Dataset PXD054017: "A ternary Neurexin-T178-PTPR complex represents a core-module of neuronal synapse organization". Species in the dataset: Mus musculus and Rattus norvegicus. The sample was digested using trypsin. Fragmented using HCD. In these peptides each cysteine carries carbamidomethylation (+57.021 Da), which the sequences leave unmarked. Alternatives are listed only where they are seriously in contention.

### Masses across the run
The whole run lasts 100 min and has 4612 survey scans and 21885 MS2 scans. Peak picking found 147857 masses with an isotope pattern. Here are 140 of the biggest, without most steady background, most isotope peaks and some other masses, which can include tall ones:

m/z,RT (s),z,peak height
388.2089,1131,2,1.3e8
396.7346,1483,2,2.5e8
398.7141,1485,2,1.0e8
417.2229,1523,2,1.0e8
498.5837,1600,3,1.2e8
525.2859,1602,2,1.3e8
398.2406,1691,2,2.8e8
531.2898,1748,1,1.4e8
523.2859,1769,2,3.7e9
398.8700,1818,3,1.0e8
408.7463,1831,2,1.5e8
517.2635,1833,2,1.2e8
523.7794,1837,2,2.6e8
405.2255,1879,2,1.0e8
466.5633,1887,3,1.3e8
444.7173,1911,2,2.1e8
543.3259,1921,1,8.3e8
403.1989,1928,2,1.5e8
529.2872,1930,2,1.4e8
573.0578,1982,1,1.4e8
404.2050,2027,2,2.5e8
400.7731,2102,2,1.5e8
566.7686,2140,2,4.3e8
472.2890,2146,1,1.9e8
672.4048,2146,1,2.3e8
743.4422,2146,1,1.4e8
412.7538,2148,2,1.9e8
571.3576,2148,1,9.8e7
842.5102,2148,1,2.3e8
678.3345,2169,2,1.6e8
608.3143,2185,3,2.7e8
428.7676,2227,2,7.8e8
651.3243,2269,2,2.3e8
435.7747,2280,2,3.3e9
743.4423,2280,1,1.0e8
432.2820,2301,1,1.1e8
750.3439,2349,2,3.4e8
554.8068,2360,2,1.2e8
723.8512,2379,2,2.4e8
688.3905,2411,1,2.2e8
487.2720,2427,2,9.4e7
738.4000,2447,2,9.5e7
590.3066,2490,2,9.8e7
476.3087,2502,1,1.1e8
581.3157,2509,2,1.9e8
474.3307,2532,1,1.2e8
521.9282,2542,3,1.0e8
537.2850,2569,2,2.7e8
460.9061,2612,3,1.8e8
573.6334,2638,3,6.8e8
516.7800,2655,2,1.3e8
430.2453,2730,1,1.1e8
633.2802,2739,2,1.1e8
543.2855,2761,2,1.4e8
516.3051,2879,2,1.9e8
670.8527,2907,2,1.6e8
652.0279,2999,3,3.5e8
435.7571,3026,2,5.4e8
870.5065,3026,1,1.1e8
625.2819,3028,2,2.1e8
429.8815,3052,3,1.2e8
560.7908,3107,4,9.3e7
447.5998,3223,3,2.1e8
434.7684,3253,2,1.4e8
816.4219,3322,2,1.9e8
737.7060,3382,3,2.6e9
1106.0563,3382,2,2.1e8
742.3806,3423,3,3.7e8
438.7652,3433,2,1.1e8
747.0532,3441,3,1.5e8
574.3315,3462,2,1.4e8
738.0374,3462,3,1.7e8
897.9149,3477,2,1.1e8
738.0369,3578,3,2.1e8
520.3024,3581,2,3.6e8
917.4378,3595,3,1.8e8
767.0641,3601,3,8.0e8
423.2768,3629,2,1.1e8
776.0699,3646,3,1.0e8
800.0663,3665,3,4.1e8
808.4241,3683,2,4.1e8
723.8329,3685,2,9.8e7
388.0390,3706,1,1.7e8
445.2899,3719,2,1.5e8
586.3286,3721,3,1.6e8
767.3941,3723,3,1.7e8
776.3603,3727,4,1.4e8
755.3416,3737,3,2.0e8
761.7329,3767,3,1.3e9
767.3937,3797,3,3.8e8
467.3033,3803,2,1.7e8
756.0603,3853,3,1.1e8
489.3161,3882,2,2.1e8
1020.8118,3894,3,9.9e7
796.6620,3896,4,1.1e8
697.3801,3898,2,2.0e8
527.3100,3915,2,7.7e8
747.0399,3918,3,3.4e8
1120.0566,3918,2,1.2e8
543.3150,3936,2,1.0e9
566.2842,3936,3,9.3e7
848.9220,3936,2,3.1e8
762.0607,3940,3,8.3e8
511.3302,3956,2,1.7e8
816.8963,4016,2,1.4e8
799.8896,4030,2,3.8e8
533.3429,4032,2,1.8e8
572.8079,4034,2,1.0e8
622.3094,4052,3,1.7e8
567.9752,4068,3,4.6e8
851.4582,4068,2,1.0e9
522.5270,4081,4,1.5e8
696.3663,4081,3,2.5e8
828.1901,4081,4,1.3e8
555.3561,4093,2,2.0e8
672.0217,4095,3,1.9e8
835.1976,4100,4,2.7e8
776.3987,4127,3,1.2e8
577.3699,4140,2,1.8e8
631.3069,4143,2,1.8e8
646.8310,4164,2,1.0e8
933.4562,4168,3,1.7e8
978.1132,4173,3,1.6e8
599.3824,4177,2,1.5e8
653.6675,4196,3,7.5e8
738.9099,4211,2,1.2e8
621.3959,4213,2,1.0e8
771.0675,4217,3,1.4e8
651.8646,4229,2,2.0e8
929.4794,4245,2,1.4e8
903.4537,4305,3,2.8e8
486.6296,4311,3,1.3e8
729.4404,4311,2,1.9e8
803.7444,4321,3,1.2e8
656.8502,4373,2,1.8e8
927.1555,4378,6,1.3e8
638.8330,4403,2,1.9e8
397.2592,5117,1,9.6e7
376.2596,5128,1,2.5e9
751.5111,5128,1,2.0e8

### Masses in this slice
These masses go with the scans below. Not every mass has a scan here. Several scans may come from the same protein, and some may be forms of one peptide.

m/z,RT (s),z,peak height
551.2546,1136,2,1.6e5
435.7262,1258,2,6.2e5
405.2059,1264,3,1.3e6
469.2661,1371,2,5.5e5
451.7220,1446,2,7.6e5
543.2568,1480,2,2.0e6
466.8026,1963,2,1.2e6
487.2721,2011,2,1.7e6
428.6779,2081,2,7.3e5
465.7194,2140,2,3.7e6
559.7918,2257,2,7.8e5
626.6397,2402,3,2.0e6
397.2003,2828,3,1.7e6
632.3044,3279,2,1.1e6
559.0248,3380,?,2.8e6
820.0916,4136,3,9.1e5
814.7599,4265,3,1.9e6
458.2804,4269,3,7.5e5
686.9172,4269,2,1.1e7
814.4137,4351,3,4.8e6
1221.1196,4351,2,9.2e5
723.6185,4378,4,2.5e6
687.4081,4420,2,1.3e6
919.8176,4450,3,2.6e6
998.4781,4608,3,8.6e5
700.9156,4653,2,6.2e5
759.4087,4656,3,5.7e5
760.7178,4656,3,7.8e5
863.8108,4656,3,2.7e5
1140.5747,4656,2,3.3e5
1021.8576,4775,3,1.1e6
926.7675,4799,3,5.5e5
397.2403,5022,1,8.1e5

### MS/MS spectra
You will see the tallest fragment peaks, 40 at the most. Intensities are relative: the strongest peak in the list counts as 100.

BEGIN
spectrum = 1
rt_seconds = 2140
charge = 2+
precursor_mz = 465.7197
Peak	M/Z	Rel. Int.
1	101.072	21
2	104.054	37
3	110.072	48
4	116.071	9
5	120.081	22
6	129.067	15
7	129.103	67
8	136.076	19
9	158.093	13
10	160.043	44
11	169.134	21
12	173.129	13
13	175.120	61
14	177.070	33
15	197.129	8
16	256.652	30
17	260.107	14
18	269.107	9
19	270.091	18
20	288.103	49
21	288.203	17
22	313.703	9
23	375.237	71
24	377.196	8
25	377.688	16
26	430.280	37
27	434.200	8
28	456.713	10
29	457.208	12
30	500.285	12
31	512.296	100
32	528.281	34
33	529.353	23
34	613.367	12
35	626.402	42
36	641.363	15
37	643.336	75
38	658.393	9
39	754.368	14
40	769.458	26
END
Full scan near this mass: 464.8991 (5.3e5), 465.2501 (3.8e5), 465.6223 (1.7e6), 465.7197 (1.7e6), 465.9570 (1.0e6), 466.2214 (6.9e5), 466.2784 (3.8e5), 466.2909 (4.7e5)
Peptide matches:
#1 (+27.99)-MQMHSLR (confidence 90%)
Fragment matches: {"imm Q": 101.072, "imm M": 104.054, "imm H": 110.072, "y1-NH3": 158.093, "b1": 160.043, "y1": 175.120, "y4^2+": 256.652, "a2": 260.107, "int(MH)": 269.107, "b2-H2O": 270.091, "b2": 288.103, "y2": 288.203, "y3": 375.237, "y6-H2O^2+": 377.196, "y6-NH3^2+": 377.688, "parent-H2O^2+": 456.713, "parent-NH3^2+": 457.208, "y4": 512.296, "y5": 643.336, "y6-NH3": 754.368}

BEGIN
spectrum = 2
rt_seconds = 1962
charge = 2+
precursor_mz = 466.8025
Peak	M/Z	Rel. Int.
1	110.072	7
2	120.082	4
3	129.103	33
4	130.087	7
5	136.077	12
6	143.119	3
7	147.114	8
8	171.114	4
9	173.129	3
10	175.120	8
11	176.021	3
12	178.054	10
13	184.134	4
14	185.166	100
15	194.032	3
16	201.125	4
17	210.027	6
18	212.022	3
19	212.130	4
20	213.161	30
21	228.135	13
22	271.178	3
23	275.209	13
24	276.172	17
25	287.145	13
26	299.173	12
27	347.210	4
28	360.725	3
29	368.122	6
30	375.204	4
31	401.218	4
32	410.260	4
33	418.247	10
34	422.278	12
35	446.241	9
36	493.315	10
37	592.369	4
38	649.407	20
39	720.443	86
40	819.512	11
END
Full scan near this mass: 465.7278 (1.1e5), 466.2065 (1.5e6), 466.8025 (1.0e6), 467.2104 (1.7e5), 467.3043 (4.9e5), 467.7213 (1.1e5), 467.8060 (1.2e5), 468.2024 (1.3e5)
Peptide matches:
#1 LVAGVAFKK (confidence 99%)
Fragment matches: {"imm F": 120.082, "y1-H2O": 129.103, "y1-NH3": 130.087, "int(VA-CO)": 143.119, "y1": 147.114, "int(VA)": 171.114, "a2": 185.166, "b2": 213.161, "int(VAG)": 228.135, "y2": 275.209, "int(FK)": 276.172, "int(AGVA)": 299.173, "int(AFK)": 347.210, "y7^2+": 360.725, "int(GVAF)": 375.204, "y8^2+": 410.260, "y3": 422.278, "y4": 493.315, "y6": 649.407, "y7": 720.443, "y8": 819.512}

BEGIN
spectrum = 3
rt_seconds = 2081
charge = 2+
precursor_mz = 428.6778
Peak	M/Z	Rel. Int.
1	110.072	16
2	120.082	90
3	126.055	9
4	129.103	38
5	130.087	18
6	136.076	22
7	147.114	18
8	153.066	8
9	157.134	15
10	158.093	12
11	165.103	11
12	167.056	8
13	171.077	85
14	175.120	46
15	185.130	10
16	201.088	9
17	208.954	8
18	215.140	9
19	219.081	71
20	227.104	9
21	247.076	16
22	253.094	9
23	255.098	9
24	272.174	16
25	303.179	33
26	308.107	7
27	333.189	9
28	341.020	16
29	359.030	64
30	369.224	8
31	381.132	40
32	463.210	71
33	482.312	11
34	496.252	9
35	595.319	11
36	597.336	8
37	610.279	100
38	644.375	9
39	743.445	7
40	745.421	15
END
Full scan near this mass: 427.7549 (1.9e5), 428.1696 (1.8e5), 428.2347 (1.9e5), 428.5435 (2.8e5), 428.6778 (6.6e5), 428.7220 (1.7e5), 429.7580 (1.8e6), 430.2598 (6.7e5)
Peptide matches:
#1 DMFCAGR (confidence 95%)
Fragment matches: {"imm F": 120.082, "y1-NH3": 158.093, "y1": 175.120, "a2": 219.081, "b2": 247.076, "y3": 303.179, "int(FC)": 308.107, "y4": 463.210, "y5": 610.279}

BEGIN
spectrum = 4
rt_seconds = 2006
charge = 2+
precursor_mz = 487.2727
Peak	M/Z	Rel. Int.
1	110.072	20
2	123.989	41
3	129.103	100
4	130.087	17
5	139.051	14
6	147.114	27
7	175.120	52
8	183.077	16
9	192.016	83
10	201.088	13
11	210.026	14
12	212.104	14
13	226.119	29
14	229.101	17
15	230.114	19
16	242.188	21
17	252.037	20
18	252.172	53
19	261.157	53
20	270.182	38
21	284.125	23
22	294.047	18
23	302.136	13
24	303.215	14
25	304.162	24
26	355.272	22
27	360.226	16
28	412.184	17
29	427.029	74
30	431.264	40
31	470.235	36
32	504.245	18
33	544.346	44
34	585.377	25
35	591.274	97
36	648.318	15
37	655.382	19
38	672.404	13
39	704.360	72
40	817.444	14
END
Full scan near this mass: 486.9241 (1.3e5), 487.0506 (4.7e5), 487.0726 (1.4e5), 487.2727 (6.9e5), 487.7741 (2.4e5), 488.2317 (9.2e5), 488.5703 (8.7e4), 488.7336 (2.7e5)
Peptide matches:
#1 (+27.99)-TATQLAVNK (confidence 90%)
Fragment matches: {"y1-H2O": 129.103, "y1-NH3": 130.087, "y1": 147.114, "b2-H2O": 183.077, "b2": 201.088, "y2": 261.157, "b3-H2O": 284.125, "b3": 302.136, "y3": 360.226, "b4-H2O": 412.184, "y4": 431.264, "y5": 544.346, "y6-NH3": 655.382, "y6": 672.404}

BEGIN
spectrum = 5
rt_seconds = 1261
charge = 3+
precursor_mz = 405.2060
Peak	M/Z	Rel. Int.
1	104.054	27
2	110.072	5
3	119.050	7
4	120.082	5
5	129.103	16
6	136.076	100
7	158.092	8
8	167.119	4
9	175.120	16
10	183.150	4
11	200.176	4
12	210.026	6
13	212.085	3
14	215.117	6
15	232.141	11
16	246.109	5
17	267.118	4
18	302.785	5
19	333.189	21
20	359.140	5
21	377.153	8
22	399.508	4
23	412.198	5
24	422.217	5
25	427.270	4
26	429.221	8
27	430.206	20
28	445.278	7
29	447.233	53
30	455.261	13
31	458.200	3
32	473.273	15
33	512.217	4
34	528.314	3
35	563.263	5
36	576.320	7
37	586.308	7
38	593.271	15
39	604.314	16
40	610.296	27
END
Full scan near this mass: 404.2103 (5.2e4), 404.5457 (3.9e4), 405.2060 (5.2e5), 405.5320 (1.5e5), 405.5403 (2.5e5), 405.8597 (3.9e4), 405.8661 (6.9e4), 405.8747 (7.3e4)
Peptide matches:
#1 KVSGTMYNTGR (confidence 99%)
Fragment matches: {"imm M": 104.054, "imm Y": 136.076, "y1-NH3": 158.092, "y1": 175.120, "a2": 200.176, "y2-NH3": 215.117, "y2": 232.141, "int(SGT)": 246.109, "y3": 333.189, "int(SGTM)": 377.153, "y4-H2O": 429.221, "y4-NH3": 430.206, "a5": 445.278, "y4": 447.233, "b5-H2O": 455.261, "b5": 473.273, "a6": 576.320, "b6-H2O": 586.308, "y5-NH3": 593.271, "b6": 604.314, "y5": 610.296}

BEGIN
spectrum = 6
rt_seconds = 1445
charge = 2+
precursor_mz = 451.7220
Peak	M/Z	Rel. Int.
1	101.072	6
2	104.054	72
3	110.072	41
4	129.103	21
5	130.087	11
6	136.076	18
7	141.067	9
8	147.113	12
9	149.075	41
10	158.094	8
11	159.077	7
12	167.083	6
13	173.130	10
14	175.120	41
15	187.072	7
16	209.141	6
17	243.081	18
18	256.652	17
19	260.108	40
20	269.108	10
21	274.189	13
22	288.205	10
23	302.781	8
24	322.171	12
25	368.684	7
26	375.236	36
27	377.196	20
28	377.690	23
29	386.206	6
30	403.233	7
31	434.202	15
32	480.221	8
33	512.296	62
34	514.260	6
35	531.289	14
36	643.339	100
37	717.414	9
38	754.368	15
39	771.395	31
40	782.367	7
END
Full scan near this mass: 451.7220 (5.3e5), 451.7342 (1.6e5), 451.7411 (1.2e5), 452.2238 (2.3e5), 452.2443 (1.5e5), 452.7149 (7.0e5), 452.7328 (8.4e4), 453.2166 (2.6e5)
Relative to scan 1, the neutral mass is about 28.00 Da lighter. Recurring here: scan 1's y1, y2, y3, y4, y4^2+ and y5. Moved by the same mass: that scan's b2 to 260.108.
Peptide matches:
#1 MQMHSLR (confidence 99%)
Fragment matches: {"imm Q": 101.072, "imm M": 104.054, "imm H": 110.072, "y1-NH3": 158.094, "y1": 175.120, "b2-NH3": 243.081, "y4^2+": 256.652, "b2": 260.108, "int(MH)": 269.108, "y2": 288.205, "y5^2+": 322.171, "y3": 375.236, "y6-H2O^2+": 377.196, "y6-NH3^2+": 377.690, "y6^2+": 386.206, "y4": 512.296, "y5": 643.339, "y6-NH3": 754.368, "y6": 771.395}

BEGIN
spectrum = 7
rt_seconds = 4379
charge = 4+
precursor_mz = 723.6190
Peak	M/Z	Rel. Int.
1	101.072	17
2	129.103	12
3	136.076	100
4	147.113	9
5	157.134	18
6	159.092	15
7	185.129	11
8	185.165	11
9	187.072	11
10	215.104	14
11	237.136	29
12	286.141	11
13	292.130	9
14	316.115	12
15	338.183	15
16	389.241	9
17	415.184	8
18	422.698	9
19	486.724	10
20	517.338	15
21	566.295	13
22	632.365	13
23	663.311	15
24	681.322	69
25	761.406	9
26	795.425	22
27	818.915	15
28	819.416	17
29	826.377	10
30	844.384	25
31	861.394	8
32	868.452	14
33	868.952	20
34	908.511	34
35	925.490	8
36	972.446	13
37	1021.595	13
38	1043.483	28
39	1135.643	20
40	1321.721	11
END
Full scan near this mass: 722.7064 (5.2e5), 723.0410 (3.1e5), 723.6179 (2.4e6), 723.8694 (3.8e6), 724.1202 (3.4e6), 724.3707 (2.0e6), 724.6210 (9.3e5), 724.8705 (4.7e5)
Peptide matches:
#1 VHTVEDYQAIVDAEWNILYDKLEK (confidence 98%)
Fragment matches: {"imm Q": 101.072, "y1-H2O": 129.103, "imm Y": 136.076, "y1": 147.113, "int(AI-CO)": 157.134, "imm W": 159.092, "int(AI)": 185.129, "int(DA)": 187.072, "int(VD)": 215.104, "b2": 237.136, "int(VDA)": 286.141, "int(YQ)": 292.130, "int(DAE)": 316.115, "b3": 338.183, "y3": 389.241, "int(VDAE)": 415.184, "b7^2+": 422.698, "b8^2+": 486.724, "y4": 517.338, "b5": 566.295, "y5": 632.365, "b6-H2O": 663.311, "b6": 681.322, "y12^2+": 761.406, "y6": 795.425, "y13^2+": 818.915, "y13^2+ iso1": 819.416, "b7-H2O": 826.377, "b7": 844.384, "y14^2+": 868.452, "y14^2+ iso1": 868.952, "y7": 908.511, "b8": 972.446, "y8": 1021.595, "b9": 1043.483, "y9": 1135.643, "y10": 1321.721}

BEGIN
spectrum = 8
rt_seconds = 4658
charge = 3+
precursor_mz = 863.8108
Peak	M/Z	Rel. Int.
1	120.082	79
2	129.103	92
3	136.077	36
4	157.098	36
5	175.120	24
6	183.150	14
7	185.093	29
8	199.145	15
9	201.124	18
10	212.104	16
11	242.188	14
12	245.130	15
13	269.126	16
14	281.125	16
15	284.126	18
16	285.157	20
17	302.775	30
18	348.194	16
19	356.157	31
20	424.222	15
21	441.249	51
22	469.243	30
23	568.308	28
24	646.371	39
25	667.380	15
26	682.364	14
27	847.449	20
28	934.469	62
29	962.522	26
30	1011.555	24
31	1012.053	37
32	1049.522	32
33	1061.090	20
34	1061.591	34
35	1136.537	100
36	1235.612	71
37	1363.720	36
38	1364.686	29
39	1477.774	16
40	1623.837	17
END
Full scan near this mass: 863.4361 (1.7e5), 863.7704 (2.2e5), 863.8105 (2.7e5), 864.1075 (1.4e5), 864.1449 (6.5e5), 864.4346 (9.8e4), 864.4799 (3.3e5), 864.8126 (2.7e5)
Peptide matches:
#1 SPNGLVVVSIFIKVSDSSNPFLNR (confidence 99%)
Fragment matches: {"imm F": 120.082, "a2": 157.098, "y1": 175.120, "b2": 185.093, "int(VV)": 199.145, "int(SI)": 201.124, "int(PN)": 212.104, "int(IK)": 242.188, "int(PF)": 245.130, "int(PNG)": 269.126, "b3-H2O": 281.125, "int(NGL)": 285.157, "int(SIF)": 348.194, "b4": 356.157, "y7^2+": 424.222, "a5": 441.249, "b5": 469.243, "b6": 568.308, "y5": 646.371, "b7": 667.380, "y12^2+": 682.364, "y7": 847.449, "y8": 934.469, "y18^2+": 1011.555, "b20-H2O^2+": 1012.053, "y19^2+": 1061.090, "y19^2+ iso1": 1061.591, "y10": 1136.537, "y11": 1235.612, "y12": 1363.720, "y14": 1623.837}

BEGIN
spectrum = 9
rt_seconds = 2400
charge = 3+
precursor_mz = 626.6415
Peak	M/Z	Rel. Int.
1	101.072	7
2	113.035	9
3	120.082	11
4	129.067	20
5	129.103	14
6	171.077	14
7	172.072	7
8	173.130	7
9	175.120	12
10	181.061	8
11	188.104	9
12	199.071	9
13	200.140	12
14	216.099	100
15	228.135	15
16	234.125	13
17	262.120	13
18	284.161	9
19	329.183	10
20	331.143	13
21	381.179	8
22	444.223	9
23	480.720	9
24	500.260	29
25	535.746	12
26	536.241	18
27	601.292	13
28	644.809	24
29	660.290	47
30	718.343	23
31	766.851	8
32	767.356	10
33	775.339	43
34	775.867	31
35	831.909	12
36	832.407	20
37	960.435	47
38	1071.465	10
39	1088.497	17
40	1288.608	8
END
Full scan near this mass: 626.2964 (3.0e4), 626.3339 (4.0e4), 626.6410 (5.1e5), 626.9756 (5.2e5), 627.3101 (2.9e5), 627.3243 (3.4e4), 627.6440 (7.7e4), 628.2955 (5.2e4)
Peptide matches:
#1 TNINFSLQGKDCPNNR (confidence 99%)
Fragment matches: {"imm Q": 101.072, "imm F": 120.082, "y1": 175.120, "a2": 188.104, "b2-NH3": 199.071, "int(NI-CO)": 200.140, "b2": 216.099, "int(NI)": 228.135, "int(NF-CO)": 234.125, "int(NF)": 262.120, "b3": 329.183, "y8^2+": 480.720, "y4": 500.260, "y9-H2O^2+": 535.746, "y9-NH3^2+": 536.241, "y10^2+": 601.292, "y11^2+": 644.809, "y5": 660.290, "y12^2+": 718.343, "y13-NH3^2+": 766.851, "y13-NH3^2+ iso1": 767.356, "y14^2+": 831.909, "y14^2+ iso1": 832.407, "y8": 960.435, "y9-NH3": 1071.465, "y9": 1088.497, "y11": 1288.608}

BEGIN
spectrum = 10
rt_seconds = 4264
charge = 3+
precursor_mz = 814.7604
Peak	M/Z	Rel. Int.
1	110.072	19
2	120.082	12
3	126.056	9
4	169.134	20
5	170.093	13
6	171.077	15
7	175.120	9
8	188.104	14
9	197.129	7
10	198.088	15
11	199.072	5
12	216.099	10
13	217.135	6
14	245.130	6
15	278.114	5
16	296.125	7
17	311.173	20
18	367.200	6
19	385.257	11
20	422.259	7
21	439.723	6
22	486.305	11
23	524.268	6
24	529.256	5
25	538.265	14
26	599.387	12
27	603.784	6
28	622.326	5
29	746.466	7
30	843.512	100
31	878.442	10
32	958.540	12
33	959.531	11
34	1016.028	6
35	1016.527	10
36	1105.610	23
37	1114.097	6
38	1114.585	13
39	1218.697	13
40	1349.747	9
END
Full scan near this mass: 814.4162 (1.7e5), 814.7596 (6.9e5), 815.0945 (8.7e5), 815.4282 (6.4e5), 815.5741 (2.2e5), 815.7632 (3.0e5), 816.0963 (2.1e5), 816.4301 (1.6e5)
Peptide matches:
#1 QSPVNIETSHMIFDPFLTPLR (confidence 99%)
Fragment matches: {"imm H": 110.072, "imm F": 120.082, "int(PV-CO)": 169.134, "y1": 175.120, "a2": 188.104, "int(PV)": 197.129, "b2-H2O": 198.088, "b2-NH3": 199.072, "b2": 216.099, "int(PF-CO)": 217.135, "int(PF)": 245.130, "b3-NH3": 296.125, "int(PVN)": 311.173, "y3": 385.257, "y7^2+": 422.259, "y4": 486.305, "b10-H2O^2+": 538.265, "y5": 599.387, "b11-H2O^2+": 603.784, "b6-NH3": 622.326, "y6": 746.466, "y7": 843.512, "y8": 958.540, "y17^2+": 1016.028, "y17^2+ iso1": 1016.527, "y9": 1105.610, "y19^2+": 1114.097, "y10": 1218.697, "y11": 1349.747}

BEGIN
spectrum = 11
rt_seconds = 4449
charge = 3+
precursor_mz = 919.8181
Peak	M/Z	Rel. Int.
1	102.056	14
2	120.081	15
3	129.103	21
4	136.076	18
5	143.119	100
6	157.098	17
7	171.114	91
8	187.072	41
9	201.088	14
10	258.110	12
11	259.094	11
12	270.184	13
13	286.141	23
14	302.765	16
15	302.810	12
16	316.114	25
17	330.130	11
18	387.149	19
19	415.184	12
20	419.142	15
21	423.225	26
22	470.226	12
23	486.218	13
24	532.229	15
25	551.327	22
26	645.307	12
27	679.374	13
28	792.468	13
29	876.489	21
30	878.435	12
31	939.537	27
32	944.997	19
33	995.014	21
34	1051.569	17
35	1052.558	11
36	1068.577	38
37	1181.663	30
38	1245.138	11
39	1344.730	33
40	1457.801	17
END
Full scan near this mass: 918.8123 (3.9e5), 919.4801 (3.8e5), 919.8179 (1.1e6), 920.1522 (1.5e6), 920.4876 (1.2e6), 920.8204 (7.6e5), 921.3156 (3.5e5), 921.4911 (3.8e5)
Peptide matches:
#1 AVVGEEALTSDDLLYLEFLQKFEK (confidence 99%)
Fragment matches: {"imm E": 102.056, "imm F": 120.081, "y1-H2O": 129.103, "imm Y": 136.076, "a2": 143.119, "int(VG)": 157.098, "b2": 171.114, "int(GE)": 187.072, "int(EA)": 201.088, "int(EE)": 259.094, "b3": 270.184, "int(VGE)": 286.141, "int(GEE)": 316.114, "int(EEA)": 330.130, "int(VGEE)": 415.184, "int(TSDD)": 419.142, "y3": 423.225, "y4": 551.327, "y5": 679.374, "y6": 792.468, "y7": 939.537, "y16^2+": 995.014, "y17^2+": 1051.569, "y8": 1068.577, "y9": 1181.663, "y10": 1344.730, "y11": 1457.801}

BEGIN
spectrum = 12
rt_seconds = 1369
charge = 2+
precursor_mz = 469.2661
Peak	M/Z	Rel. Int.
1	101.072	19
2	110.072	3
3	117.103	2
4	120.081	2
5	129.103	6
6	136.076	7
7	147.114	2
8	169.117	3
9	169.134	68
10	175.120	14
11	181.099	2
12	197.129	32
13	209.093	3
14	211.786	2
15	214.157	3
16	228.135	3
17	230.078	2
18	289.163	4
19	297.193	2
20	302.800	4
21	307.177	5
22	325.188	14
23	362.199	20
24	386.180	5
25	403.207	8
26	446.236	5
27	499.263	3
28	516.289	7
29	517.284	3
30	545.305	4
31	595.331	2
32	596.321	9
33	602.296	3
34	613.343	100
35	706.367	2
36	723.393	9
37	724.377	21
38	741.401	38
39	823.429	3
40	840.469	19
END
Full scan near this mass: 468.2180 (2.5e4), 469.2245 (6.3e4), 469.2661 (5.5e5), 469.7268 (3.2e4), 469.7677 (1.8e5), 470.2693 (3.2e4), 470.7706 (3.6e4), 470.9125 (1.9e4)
Peptide matches:
#1 PVQPLNNR (confidence 99%)
Fragment matches: {"imm Q": 101.072, "a2": 169.134, "y1": 175.120, "b2": 197.129, "int(VQ)": 228.135, "y2": 289.163, "a3": 297.193, "y5^2+": 307.177, "b3": 325.188, "y3-NH3": 386.180, "y3": 403.207, "y4-NH3": 499.263, "y4": 516.289, "y5-NH3": 596.321, "y5": 613.343, "y6-NH3": 724.377, "y6": 741.401, "y7": 840.469}

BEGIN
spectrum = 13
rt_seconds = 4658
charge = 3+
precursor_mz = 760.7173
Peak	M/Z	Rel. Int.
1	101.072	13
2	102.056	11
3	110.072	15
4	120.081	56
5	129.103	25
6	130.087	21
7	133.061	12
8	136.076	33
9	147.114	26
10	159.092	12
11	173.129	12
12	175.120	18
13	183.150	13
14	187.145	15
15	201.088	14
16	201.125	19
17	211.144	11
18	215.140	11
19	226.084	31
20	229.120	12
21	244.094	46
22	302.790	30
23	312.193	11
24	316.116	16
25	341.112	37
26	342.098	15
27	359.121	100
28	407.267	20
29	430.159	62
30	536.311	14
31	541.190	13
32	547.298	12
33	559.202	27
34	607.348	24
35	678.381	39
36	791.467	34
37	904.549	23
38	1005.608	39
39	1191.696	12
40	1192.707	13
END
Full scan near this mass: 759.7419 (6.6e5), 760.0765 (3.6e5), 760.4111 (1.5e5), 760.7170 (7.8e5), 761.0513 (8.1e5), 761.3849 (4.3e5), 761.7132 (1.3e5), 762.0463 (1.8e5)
Peptide matches:
#1 (+27.99)-SQDAEVGDGTTSVTLLAAEFLK (confidence 85%)
#2 something unlisted (confidence 15%)
Fragment matches: {"imm Q": 101.072, "imm E": 102.056, "imm F": 120.081, "y1-H2O": 129.103, "y1-NH3": 130.087, "y1": 147.114, "int(VT-CO)": 173.129, "int(TL-CO)": 187.145, "int(AE)": 201.088, "int(VT)": 201.125, "int(TL)": 215.140, "b2-H2O": 226.084, "int(EV)": 229.120, "b2": 244.094, "int(DAE)": 316.116, "b3-H2O": 341.112, "b3-NH3": 342.098, "b3": 359.121, "y3": 407.267, "b4": 430.159, "y4": 536.311, "b5-H2O": 541.190, "b5": 559.202, "y5": 607.348, "y6": 678.381, "y7": 791.467, "y8": 904.549, "y9": 1005.608, "y11": 1191.696, "y11 iso1": 1192.707}

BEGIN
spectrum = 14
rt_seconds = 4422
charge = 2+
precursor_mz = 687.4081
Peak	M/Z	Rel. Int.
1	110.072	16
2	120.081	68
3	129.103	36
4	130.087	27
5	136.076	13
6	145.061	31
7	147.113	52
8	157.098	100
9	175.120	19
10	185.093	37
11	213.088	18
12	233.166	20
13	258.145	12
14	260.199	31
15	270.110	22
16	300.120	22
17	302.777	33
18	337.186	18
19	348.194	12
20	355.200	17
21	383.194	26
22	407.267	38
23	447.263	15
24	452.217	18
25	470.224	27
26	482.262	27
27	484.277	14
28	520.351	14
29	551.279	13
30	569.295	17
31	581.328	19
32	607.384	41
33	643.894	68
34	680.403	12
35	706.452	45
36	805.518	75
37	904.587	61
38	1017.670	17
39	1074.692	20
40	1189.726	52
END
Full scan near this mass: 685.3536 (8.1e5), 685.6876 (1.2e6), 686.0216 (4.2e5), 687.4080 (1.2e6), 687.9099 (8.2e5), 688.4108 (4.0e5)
Peptide matches:
#1 SPN(+0.98)GLVVVSIFIK (confidence 99%)
Fragment matches: {"imm F": 120.081, "y1-H2O": 129.103, "y1-NH3": 130.087, "y1": 147.113, "a2": 157.098, "b2": 185.093, "int(PN(+0.98))": 213.088, "y2": 260.199, "int(PN(+0.98)G)": 270.110, "b3": 300.120, "int(SIF)": 348.194, "int(PN(+0.98)GL)": 383.194, "y3": 407.267, "int(VSIF)": 447.263, "b5-H2O": 452.217, "b5": 470.224, "int(PN(+0.98)GLV)": 482.262, "y4": 520.351, "b6-H2O": 551.279, "b6": 569.295, "int(PN(+0.98)GLVV)": 581.328, "y5": 607.384, "y12^2+": 643.894, "y6": 706.452, "y7": 805.518, "y8": 904.587, "y9": 1017.670, "y10": 1074.692, "y11": 1189.726}

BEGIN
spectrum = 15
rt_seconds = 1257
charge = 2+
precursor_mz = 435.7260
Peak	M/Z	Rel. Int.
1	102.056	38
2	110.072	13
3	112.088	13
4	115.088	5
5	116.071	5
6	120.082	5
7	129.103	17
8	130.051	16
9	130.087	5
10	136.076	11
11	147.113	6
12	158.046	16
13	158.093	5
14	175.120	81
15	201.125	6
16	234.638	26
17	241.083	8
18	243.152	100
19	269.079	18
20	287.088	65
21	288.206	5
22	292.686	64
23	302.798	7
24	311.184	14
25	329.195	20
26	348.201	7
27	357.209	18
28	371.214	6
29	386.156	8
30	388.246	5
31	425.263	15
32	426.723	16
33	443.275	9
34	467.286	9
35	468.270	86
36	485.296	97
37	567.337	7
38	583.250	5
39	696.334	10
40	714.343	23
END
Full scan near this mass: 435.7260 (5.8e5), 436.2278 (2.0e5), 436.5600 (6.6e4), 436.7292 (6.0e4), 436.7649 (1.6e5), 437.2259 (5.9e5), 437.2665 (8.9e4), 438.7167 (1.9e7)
Peptide matches:
#1 (+27.99)-EEVPGRR (confidence 90%)
Fragment matches: {"imm E": 102.056, "imm R-NH3": 112.088, "a1": 130.051, "b1": 158.046, "y1-NH3": 158.093, "y1": 175.120, "y4-NH3^2+": 234.638, "y4^2+": 243.152, "b2-H2O": 269.079, "b2": 287.088, "y5^2+": 292.686, "int(PGR)": 311.184, "y6-H2O^2+": 348.201, "y6^2+": 357.209, "y3-NH3": 371.214, "b3": 386.156, "y3": 388.246, "parent-H2O^2+": 426.723, "y4-H2O": 467.286, "y4-NH3": 468.270, "y4": 485.296, "y5-NH3": 567.337, "b6": 696.334}

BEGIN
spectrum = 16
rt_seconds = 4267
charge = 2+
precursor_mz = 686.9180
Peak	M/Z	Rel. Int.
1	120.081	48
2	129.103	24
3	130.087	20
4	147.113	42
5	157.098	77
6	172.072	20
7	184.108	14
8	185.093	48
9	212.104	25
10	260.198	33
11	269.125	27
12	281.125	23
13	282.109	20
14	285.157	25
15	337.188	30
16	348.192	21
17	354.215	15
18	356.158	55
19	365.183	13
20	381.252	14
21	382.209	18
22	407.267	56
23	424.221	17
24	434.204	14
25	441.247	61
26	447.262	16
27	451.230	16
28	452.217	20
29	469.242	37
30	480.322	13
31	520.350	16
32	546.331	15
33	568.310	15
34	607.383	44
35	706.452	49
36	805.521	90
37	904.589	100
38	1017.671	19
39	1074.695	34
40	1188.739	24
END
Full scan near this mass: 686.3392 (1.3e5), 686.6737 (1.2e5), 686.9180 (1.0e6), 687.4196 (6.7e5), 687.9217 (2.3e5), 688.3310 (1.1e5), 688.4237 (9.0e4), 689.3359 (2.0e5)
Relative to scan 14, this peptide measures about 0.98 Da lighter. Shared peaks include that scan's y3, y4, y5, y6, y7, y8, y9 and y10. Shifted by that mass: that scan's b5 to 469.242, b6 to 568.310, y11 to 1188.739.
Peptide matches:
#1 SPNGLVVVSIFIK (confidence 99%)
Fragment matches: {"imm F": 120.081, "y1-H2O": 129.103, "y1-NH3": 130.087, "y1": 147.113, "a2": 157.098, "int(NG)": 172.072, "int(PN-CO)": 184.108, "b2": 185.093, "int(PN)": 212.104, "y2": 260.198, "int(PNG)": 269.125, "b3-H2O": 281.125, "b3-NH3": 282.109, "int(NGL)": 285.157, "int(SIF)": 348.192, "b4": 356.158, "int(PNGL)": 382.209, "y3": 407.267, "a5": 441.247, "int(VSIF)": 447.262, "b5-H2O": 451.230, "b5-NH3": 452.217, "b5": 469.242, "y4": 520.350, "b6": 568.310, "y5": 607.383, "y6": 706.452, "y7": 805.521, "y8": 904.589, "y9": 1017.671, "y10": 1074.695, "y11": 1188.739}

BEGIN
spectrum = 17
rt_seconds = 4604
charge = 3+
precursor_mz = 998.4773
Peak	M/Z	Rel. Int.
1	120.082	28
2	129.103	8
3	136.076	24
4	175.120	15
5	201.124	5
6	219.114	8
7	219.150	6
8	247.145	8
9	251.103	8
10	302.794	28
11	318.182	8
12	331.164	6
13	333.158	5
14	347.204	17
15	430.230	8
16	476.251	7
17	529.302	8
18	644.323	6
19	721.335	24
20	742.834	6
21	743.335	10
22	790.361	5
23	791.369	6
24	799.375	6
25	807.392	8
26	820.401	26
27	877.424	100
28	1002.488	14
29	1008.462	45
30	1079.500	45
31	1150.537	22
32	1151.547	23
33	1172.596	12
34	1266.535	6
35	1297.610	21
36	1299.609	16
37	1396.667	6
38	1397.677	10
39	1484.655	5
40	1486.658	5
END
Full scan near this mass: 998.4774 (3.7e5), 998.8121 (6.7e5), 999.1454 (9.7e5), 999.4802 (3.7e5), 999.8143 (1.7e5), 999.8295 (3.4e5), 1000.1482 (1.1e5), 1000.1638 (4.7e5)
Peptide matches:
#1 SKDVVDYSEENFAIVFAAMGVNMETAR (confidence 99%)
Fragment matches: {"imm F": 120.082, "imm Y": 136.076, "y1": 175.120, "int(FA)": 219.114, "int(VF-CO)": 219.150, "int(VF)": 247.145, "int(YS)": 251.103, "int(VFA)": 318.182, "b3": 331.164, "int(NFA)": 333.158, "y3": 347.204, "b4": 430.230, "y4": 476.251, "b5": 529.302, "b6": 644.323, "y6": 721.335, "b13^2+": 742.834, "b13^2+ iso1": 743.335, "b7-NH3": 790.361, "b14^2+": 799.375, "b7": 807.392, "y7": 820.401, "y8": 877.424, "y9": 1008.462, "y10": 1079.500, "y11": 1150.537, "y11 iso1": 1151.547, "b11": 1266.535, "y12": 1297.610, "y13": 1396.667, "y13 iso1": 1397.677, "b13": 1484.655}

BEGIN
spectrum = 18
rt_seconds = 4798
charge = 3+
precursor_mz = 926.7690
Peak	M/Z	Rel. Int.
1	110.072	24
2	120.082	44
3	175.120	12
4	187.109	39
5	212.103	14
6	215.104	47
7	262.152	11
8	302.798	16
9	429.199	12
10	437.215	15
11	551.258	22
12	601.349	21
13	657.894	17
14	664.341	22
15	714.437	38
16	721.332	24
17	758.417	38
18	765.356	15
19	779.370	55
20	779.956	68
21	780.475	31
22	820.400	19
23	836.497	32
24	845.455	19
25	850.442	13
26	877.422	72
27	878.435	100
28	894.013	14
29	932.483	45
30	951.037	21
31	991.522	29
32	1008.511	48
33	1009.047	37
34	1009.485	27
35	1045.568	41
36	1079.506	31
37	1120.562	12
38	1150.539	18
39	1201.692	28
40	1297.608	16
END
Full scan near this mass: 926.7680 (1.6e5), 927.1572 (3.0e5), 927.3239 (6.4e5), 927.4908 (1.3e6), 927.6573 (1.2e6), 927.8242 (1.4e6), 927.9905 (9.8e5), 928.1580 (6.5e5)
Against scan 17, the neutral mass is about 215.12 Da lighter. The peaks in common include that scan's y1, y6, y7, y8, y10, y11 and y12. Moved by the same mass: that scan's b4 to 215.104 (b2 here), b6 to 429.199 (b4 here).
Peptide matches:
#1 DVVDYSEENFAIVFAAMGVNMETAR (confidence 90%)
Fragment matches: {"imm F": 120.082, "y1": 175.120, "a2": 187.109, "b2": 215.104, "b4": 429.199, "y6": 721.332, "y7": 820.400, "y8": 877.422, "y10": 1079.506, "y11": 1150.539, "y12": 1297.608}

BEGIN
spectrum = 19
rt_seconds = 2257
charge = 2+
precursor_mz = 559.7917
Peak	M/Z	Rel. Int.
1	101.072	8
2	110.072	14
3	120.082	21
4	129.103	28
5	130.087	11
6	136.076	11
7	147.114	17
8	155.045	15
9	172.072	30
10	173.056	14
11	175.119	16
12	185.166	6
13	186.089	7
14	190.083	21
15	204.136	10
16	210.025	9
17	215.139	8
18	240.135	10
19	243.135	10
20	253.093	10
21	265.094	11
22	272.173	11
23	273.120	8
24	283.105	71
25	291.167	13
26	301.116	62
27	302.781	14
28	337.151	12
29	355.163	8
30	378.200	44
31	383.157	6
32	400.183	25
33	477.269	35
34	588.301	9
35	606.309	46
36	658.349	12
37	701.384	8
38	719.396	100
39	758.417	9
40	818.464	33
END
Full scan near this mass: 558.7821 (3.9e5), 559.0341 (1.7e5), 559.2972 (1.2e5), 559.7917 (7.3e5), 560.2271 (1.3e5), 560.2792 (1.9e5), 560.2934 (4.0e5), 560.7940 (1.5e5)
Peptide matches:
#1 (+27.99)-SGQVLEVSGSK (confidence 85%)
#2 something unlisted (confidence 15%)
Fragment matches: {"imm Q": 101.072, "y1-H2O": 129.103, "y1-NH3": 130.087, "y1": 147.114, "b2-H2O": 155.045, "b2": 173.056, "int(GQ)": 186.089, "int(LE-CO)": 215.139, "int(LE)": 243.135, "a3": 273.120, "b3-H2O": 283.105, "y3": 291.167, "b3": 301.116, "y4": 378.200, "b4-NH3": 383.157, "b4": 400.183, "y5": 477.269, "y6-H2O": 588.301, "y6": 606.309, "y7-H2O": 701.384, "y7": 719.396, "y8": 818.464}

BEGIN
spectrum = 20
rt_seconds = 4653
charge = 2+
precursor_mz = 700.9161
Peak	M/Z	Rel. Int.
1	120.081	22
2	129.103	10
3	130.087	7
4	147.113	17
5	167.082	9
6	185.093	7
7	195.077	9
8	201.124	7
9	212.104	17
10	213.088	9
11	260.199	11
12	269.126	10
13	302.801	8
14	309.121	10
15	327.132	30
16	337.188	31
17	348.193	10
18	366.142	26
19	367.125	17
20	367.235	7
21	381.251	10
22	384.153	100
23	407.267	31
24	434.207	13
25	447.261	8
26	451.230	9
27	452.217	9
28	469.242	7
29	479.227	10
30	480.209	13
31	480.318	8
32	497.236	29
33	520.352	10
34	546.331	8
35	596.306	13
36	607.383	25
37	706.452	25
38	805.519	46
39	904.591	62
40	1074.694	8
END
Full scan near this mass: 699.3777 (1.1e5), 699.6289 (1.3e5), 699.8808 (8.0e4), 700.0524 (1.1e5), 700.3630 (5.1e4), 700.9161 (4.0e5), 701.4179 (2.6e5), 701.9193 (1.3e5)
Relative to scan 16, the neutral mass is about 28.00 Da heavier. The peaks in common include scan 16's y2, y3, y4, y5, y6, y7, y8 and y10. Moved by the same mass: scan 16's b2 to 213.088, b4 to 384.153, b5 to 497.236, b6 to 596.306.
Peptide matches:
#1 (+27.99)-SPNGLVVVSIFIK (confidence 80%)
#2 S(+27.99)PNGLVVVSIFIK (confidence 5%)
#3 something unlisted (confidence 15%)
The doubt is over which residue is modified.
Fragment matches, assuming the first: {"imm F": 120.081, "y1-H2O": 129.103, "y1-NH3": 130.087, "y1": 147.113, "a2": 185.093, "b2-H2O": 195.077, "int(SI)": 201.124, "int(PN)": 212.104, "b2": 213.088, "y2": 260.199, "int(PNG)": 269.126, "b3-H2O": 309.121, "b3": 327.132, "int(SIF)": 348.193, "b4-H2O": 366.142, "b4-NH3": 367.125, "b4": 384.153, "y3": 407.267, "int(VSIF)": 447.261, "a5": 469.242, "b5-H2O": 479.227, "b5-NH3": 480.209, "b5": 497.236, "y4": 520.352, "b6": 596.306, "y5": 607.383, "y6": 706.452, "y7": 805.519, "y8": 904.591, "y10": 1074.694}

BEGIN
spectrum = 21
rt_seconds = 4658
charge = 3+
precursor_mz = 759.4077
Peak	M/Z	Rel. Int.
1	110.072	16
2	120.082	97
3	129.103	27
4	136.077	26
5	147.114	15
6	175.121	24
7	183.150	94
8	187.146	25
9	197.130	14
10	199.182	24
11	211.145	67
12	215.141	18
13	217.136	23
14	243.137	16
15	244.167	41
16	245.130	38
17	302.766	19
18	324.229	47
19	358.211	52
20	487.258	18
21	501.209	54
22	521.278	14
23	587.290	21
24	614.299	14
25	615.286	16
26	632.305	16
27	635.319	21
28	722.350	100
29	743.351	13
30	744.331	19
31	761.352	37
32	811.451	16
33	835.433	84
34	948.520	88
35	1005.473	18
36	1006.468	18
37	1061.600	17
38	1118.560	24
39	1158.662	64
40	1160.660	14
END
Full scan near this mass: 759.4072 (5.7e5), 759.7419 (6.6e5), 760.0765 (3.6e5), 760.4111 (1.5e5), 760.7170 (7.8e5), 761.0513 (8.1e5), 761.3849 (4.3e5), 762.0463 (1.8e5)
Peptide matches:
#1 EGFNALEPFLPILISNYNPK (confidence 99%)
Fragment matches: {"imm F": 120.082, "y1-H2O": 129.103, "imm Y": 136.077, "y1": 147.114, "int(LP-CO)": 183.150, "int(LP)": 211.145, "int(LE-CO)": 215.141, "int(PF-CO)": 217.136, "int(LE)": 243.137, "y2": 244.167, "int(PF)": 245.130, "int(LPI)": 324.229, "y3": 358.211, "int(LEPF)": 487.258, "b5-H2O": 501.209, "y4": 521.278, "b6-H2O": 614.299, "b6-NH3": 615.286, "b6": 632.305, "y5": 635.319, "y6": 722.350, "b7-NH3": 744.331, "b7": 761.352, "y7": 835.433, "y8": 948.520, "b9": 1005.473, "b9 iso1": 1006.468, "y9": 1061.600, "b10": 1118.560, "y10": 1158.662}

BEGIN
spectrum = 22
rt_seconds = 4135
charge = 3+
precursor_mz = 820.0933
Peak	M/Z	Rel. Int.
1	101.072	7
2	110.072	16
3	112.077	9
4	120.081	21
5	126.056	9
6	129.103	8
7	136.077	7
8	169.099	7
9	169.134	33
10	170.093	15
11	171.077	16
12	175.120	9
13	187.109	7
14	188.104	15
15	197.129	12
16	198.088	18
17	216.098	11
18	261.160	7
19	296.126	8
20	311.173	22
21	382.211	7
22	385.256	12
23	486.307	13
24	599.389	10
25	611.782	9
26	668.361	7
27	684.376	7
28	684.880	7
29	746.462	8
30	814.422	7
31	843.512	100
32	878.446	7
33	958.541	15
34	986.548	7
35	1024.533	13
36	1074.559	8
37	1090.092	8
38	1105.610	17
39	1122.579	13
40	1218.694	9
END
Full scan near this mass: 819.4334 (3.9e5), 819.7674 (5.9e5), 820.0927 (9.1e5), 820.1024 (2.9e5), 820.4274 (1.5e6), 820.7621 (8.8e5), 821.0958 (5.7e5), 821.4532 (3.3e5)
Against scan 10, this peptide measures about 16.00 Da heavier. Shared peaks include scan 10's y3, y4, y5, y6, y7, y8, y9 and y10.
Peptide matches:
#1 QSPVNIETSHM(+15.99)IFDPFLTPLR (confidence 99%)
Fragment matches: {"a1": 101.072, "imm H": 110.072, "imm F": 120.081, "int(PV-CO)": 169.134, "y1": 175.120, "a2": 188.104, "int(PV)": 197.129, "b2-H2O": 198.088, "b2": 216.098, "int(IF)": 261.160, "b3-NH3": 296.126, "int(PVN)": 311.173, "y3": 385.256, "y4": 486.307, "y5": 599.389, "b11-H2O^2+": 611.782, "y6": 746.462, "parent-NH3^3+": 814.422, "y7": 843.512, "y8": 958.541, "y9": 1105.610, "y10": 1218.694}

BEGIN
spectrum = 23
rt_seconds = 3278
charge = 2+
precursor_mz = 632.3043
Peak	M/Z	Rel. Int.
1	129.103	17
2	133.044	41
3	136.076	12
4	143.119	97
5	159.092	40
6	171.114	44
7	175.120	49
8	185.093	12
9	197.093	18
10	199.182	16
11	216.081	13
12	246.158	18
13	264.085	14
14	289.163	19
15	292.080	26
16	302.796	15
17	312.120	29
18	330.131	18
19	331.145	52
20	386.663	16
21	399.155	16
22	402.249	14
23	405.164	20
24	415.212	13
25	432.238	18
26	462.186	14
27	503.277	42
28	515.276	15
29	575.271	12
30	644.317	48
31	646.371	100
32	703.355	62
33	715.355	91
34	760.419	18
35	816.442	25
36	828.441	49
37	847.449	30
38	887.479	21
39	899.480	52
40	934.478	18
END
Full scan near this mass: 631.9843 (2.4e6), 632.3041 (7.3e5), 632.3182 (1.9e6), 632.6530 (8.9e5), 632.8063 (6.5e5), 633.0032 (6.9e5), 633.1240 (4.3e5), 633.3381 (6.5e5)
Relative to scan 8, the neutral mass is about 1325.82 Da lighter. The peaks in common include that scan's y1, y5, y7 and y8.
Peptide matches:
#1 (+27.99)-VSDSSNPFLNR (confidence 90%)
Fragment matches: {"y1": 175.120, "b2-H2O": 197.093, "y2": 289.163, "b3-H2O": 312.120, "b3": 330.131, "b4-H2O": 399.155, "y3": 402.249, "y5": 646.371, "y6": 760.419, "y7": 847.449, "y8": 934.478}

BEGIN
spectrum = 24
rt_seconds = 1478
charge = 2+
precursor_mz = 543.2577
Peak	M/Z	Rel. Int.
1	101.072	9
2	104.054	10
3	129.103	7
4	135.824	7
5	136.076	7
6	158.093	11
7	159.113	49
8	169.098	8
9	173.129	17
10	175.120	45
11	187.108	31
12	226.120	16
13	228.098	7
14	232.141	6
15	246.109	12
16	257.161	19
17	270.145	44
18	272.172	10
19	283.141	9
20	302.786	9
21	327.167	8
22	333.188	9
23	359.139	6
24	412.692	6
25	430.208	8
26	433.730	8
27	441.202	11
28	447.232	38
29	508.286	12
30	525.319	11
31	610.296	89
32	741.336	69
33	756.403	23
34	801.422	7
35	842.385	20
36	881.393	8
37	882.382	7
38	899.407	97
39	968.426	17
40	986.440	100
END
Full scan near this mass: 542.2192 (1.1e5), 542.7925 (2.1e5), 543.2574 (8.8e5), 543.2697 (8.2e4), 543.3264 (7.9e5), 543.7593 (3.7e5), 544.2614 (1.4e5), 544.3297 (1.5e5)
Against scan 5, the neutral mass is about 128.10 Da lighter. Recurring here: scan 5's y1, y2, y3, y4 and y5.
Peptide matches:
#1 VSGTMYNTGR (confidence 99%)
Fragment matches: {"imm M": 104.054, "imm Y": 136.076, "y1-NH3": 158.093, "a2": 159.113, "b2-H2O": 169.098, "y1": 175.120, "b2": 187.108, "b3-H2O": 226.120, "int(SGT-H2O)": 228.098, "y2": 232.141, "int(SGT)": 246.109, "b4-H2O": 327.167, "y3": 333.188, "y7-H2O^2+": 412.692, "y4-NH3": 430.208, "y8-H2O^2+": 441.202, "y4": 447.232, "y5": 610.296, "y6": 741.336, "y7": 842.385, "y8-H2O": 881.393, "y8-NH3": 882.382, "y8": 899.407, "y9-H2O": 968.426, "y9": 986.440}

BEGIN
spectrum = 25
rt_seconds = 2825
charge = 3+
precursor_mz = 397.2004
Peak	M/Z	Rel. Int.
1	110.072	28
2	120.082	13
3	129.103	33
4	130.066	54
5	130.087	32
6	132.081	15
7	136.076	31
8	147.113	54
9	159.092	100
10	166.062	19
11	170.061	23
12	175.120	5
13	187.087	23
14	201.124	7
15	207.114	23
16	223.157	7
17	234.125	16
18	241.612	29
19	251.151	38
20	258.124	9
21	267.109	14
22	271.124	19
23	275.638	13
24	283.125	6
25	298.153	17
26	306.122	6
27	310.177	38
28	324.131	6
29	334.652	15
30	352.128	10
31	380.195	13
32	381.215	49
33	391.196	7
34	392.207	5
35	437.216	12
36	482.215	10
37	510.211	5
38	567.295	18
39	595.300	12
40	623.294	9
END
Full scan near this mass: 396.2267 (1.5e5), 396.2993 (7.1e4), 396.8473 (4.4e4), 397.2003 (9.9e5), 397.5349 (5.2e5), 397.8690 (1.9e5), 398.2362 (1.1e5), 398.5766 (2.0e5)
Peptide matches:
#1 IHEGWWAYK (confidence 99%)
Fragment matches: {"imm H": 110.072, "y1-H2O": 129.103, "y1-NH3": 130.087, "imm Y": 136.076, "y1": 147.113, "imm W": 159.092, "a2": 223.157, "b2": 251.151, "int(WA)": 258.124, "int(HE)": 267.109, "y4-NH3^2+": 275.638, "int(HEG-H2O)": 306.122, "y2": 310.177, "int(HEG)": 324.131, "b3": 380.195, "y3": 381.215, "parent-H2O^3+": 391.196, "b4": 437.216, "int(HEGW)": 510.211, "y4": 567.295, "parent^2+": 595.300, "b5": 623.294}

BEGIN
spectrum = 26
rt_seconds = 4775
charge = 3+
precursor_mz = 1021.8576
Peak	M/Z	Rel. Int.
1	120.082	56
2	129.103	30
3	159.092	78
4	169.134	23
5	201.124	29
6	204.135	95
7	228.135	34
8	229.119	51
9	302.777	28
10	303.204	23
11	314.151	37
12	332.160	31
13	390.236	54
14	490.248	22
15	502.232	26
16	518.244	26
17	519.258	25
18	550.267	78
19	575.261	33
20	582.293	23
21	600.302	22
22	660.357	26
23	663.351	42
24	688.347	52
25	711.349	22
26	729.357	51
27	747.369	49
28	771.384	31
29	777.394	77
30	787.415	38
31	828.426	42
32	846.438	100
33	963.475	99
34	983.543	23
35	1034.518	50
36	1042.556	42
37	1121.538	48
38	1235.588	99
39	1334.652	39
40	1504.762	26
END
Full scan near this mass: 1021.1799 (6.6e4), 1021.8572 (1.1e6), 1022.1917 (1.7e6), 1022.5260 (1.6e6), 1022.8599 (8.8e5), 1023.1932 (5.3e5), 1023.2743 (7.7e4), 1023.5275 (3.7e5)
Peptide matches:
#1 EVVQGSFVPVPSFWGLVNSAWNLCSVGK (confidence 99%)
Fragment matches: {"imm F": 120.082, "y1-H2O": 129.103, "imm W": 159.092, "a2": 201.124, "y2": 204.135, "int(VQ)": 228.135, "b2": 229.119, "y3": 303.204, "int(PSF-H2O)": 314.151, "int(PSF)": 332.160, "y4": 390.236, "int(PSFW)": 518.244, "y5": 550.267, "int(PSFWG)": 575.261, "b6-H2O": 582.293, "b6": 600.302, "y6": 663.351, "int(PSFWGL)": 688.347, "b7-H2O": 729.357, "b7": 747.369, "y7": 777.394, "b8-H2O": 828.426, "b8": 846.438, "y8": 963.475, "y9": 1034.518, "b10": 1042.556, "y10": 1121.538, "y11": 1235.588, "y12": 1334.652, "y14": 1504.762}

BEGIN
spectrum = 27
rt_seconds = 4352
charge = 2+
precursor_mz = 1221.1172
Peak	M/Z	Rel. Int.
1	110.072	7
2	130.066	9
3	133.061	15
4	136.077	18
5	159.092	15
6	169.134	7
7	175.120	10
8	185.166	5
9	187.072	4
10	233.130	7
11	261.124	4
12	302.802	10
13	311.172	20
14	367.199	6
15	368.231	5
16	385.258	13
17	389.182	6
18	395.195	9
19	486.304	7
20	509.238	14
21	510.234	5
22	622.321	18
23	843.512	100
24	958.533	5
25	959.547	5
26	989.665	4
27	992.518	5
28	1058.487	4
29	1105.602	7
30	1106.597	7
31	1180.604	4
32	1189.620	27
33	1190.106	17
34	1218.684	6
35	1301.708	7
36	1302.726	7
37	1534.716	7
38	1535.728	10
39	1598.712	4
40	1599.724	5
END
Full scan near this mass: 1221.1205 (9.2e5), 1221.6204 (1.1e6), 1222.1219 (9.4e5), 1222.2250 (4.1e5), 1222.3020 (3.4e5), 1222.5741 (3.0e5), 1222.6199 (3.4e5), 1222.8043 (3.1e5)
Compared with scan 22, this peptide measures about 17.04 Da lighter. Shared peaks include scan 22's y1, y3, y4, y7, y8, y9 and y10.
Peptide matches:
#1 (-17.03)-QSPVNIETSHM(+15.99)IFDPFLTPLR (confidence 99%)
Fragment matches: {"imm H": 110.072, "y1": 175.120, "int(PVN)": 311.172, "a4": 367.199, "y3-NH3": 368.231, "y3": 385.258, "b4": 395.195, "y4": 486.304, "b5": 509.238, "b6": 622.321, "y7": 843.512, "y8": 958.533, "b10-H2O": 1058.487, "y9": 1105.602, "y9 iso1": 1106.597, "y10": 1218.684, "b14-CH4SO": 1534.716, "b14-CH4SO iso1": 1535.728, "b14": 1598.712, "b14 iso1": 1599.724}

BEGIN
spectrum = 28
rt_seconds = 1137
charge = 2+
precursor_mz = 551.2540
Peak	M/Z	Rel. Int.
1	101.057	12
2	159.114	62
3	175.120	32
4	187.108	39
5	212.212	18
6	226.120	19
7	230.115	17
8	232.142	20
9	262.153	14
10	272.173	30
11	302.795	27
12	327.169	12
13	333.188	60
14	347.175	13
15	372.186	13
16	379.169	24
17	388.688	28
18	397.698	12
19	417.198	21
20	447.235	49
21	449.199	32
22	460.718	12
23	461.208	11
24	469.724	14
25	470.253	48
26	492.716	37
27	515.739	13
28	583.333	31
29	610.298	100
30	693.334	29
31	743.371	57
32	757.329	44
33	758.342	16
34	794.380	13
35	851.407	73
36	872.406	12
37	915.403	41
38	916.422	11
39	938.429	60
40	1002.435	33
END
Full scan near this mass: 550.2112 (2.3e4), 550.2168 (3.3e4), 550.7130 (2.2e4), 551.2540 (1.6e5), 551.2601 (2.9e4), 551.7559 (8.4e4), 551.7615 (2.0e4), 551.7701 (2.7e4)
Against scan 24, the neutral mass is about 15.99 Da heavier. Recurring here: scan 24's b2, y1, y2, y3, y4 and y5. Moved by the same mass: scan 24's y6 to 757.329, y8 to 915.403, y9 to 1002.435.
Peptide matches:
#1 VSGTM(+15.99)YNTGR (confidence 99%)
Fragment matches: {"a2": 159.114, "y1": 175.120, "b2": 187.108, "b3-H2O": 226.120, "y2": 232.142, "b4-H2O": 327.169, "y3": 333.188, "y6^2+": 379.169, "y4": 447.235, "y8-H2O^2+": 449.199, "y9-H2O^2+": 492.716, "y5": 610.298, "y6-CH4SO": 693.334, "y6": 757.329, "y7-CH4SO": 794.380, "y8-CH4SO": 851.407, "y8": 915.403, "y9": 1002.435}

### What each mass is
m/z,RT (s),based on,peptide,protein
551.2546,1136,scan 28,VSGTM(+15.99)YNTGR,Ca10
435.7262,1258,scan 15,(+27.99)-EEVPGRR,Atp6v1b2 (or a close relative)
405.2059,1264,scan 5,KVSGTMYNTGR,Ca10
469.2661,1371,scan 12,PVQPLNNR,Ca10
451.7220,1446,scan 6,MQMHSLR,Ca10
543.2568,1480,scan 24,VSGTMYNTGR,Ca10
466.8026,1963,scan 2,LVAGVAFKK,Cct7
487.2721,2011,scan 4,(+27.99)-TATQLAVNK,Cct7
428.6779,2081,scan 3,DMFCAGR,Cct7
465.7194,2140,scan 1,(+27.99)-MQMHSLR,Ca10
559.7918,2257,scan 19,(+27.99)-SGQVLEVSGSK,Atp6v1b2
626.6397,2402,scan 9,TNINFSLQGKDCPNNR,Ca10
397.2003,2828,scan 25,IHEGWWAYK,Ca10
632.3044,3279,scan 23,(+27.99)-VSDSSNPFLNR,Ca10
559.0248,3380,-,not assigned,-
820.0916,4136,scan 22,QSPVNIETSHM(+15.99)IFDPFLTPLR,Ca10
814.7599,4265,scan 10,QSPVNIETSHMIFDPFLTPLR,Ca10
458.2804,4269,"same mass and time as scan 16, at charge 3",SPNGLVVVSIFIK,Ca10
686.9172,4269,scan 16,SPNGLVVVSIFIK,Ca10
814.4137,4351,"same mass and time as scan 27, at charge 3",(-17.03)-QSPVNIETSHM(+15.99)IFDPFLTPLR,Ca10
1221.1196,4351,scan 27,(-17.03)-QSPVNIETSHM(+15.99)IFDPFLTPLR,Ca10
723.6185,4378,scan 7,VHTVEDYQAIVDAEWNILYDKLEK,Cct7
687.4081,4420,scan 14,SPN(+0.98)GLVVVSIFIK,Ca10
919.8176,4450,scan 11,AVVGEEALTSDDLLYLEFLQKFEK,Atp6v1b2
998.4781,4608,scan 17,SKDVVDYSEENFAIVFAAMGVNMETAR,Atp6v1b2
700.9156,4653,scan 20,(+27.99)-SPNGLVVVSIFIK (site uncertain),Ca10
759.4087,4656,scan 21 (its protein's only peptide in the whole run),EGFNALEPFLPILISNYNPK,Dap3 (rests on one peptide)
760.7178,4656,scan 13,(+27.99)-SQDAEVGDGTTSVTLLAAEFLK,Cct7
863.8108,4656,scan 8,SPNGLVVVSIFIKVSDSSNPFLNR,Ca10
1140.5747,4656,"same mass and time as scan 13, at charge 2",(+27.99)-SQDAEVGDGTTSVTLLAAEFLK,Cct7
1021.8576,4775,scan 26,EVVQGSFVPVPSFWGLVNSAWNLCSVGK,Ca10
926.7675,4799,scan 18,DVVDYSEENFAIVFAAMGVNMETAR,Atp6v1b2
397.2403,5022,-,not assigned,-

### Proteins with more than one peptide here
- Scans 1, 5, 6, 8, 9, 10, 12, 14, 16, 20, 22, 23, 24, 25, 26, 27 and 28: 11 peptides of Carbonic anhydrase-related protein 10 (Ca10, P61215, Mus musculus). These scans cover residues 28-64, 66-86, 93-103, 175-198, 262-268, 288-295 and 299-314 of its 328 residues.
- Scans 2, 3, 4, 7 and 13: 5 peptides of T-complex protein 1 subunit eta (Cct7, P80313, Mus musculus). These scans cover residues 85-106, 127-135, 210-218, 257-280 and 307-313 of its 544 residues.
- Scans 11, 15, 17, 18 and 19: 5 peptides of V-type proton ATPase subunit B, brain isoform (Atp6v1b2, P62814, Mus musculus). These scans cover residues 83-93, 216-242, 315-321 and 437-460 of its 511 residues. 1 of the peptides could also come from a close relative.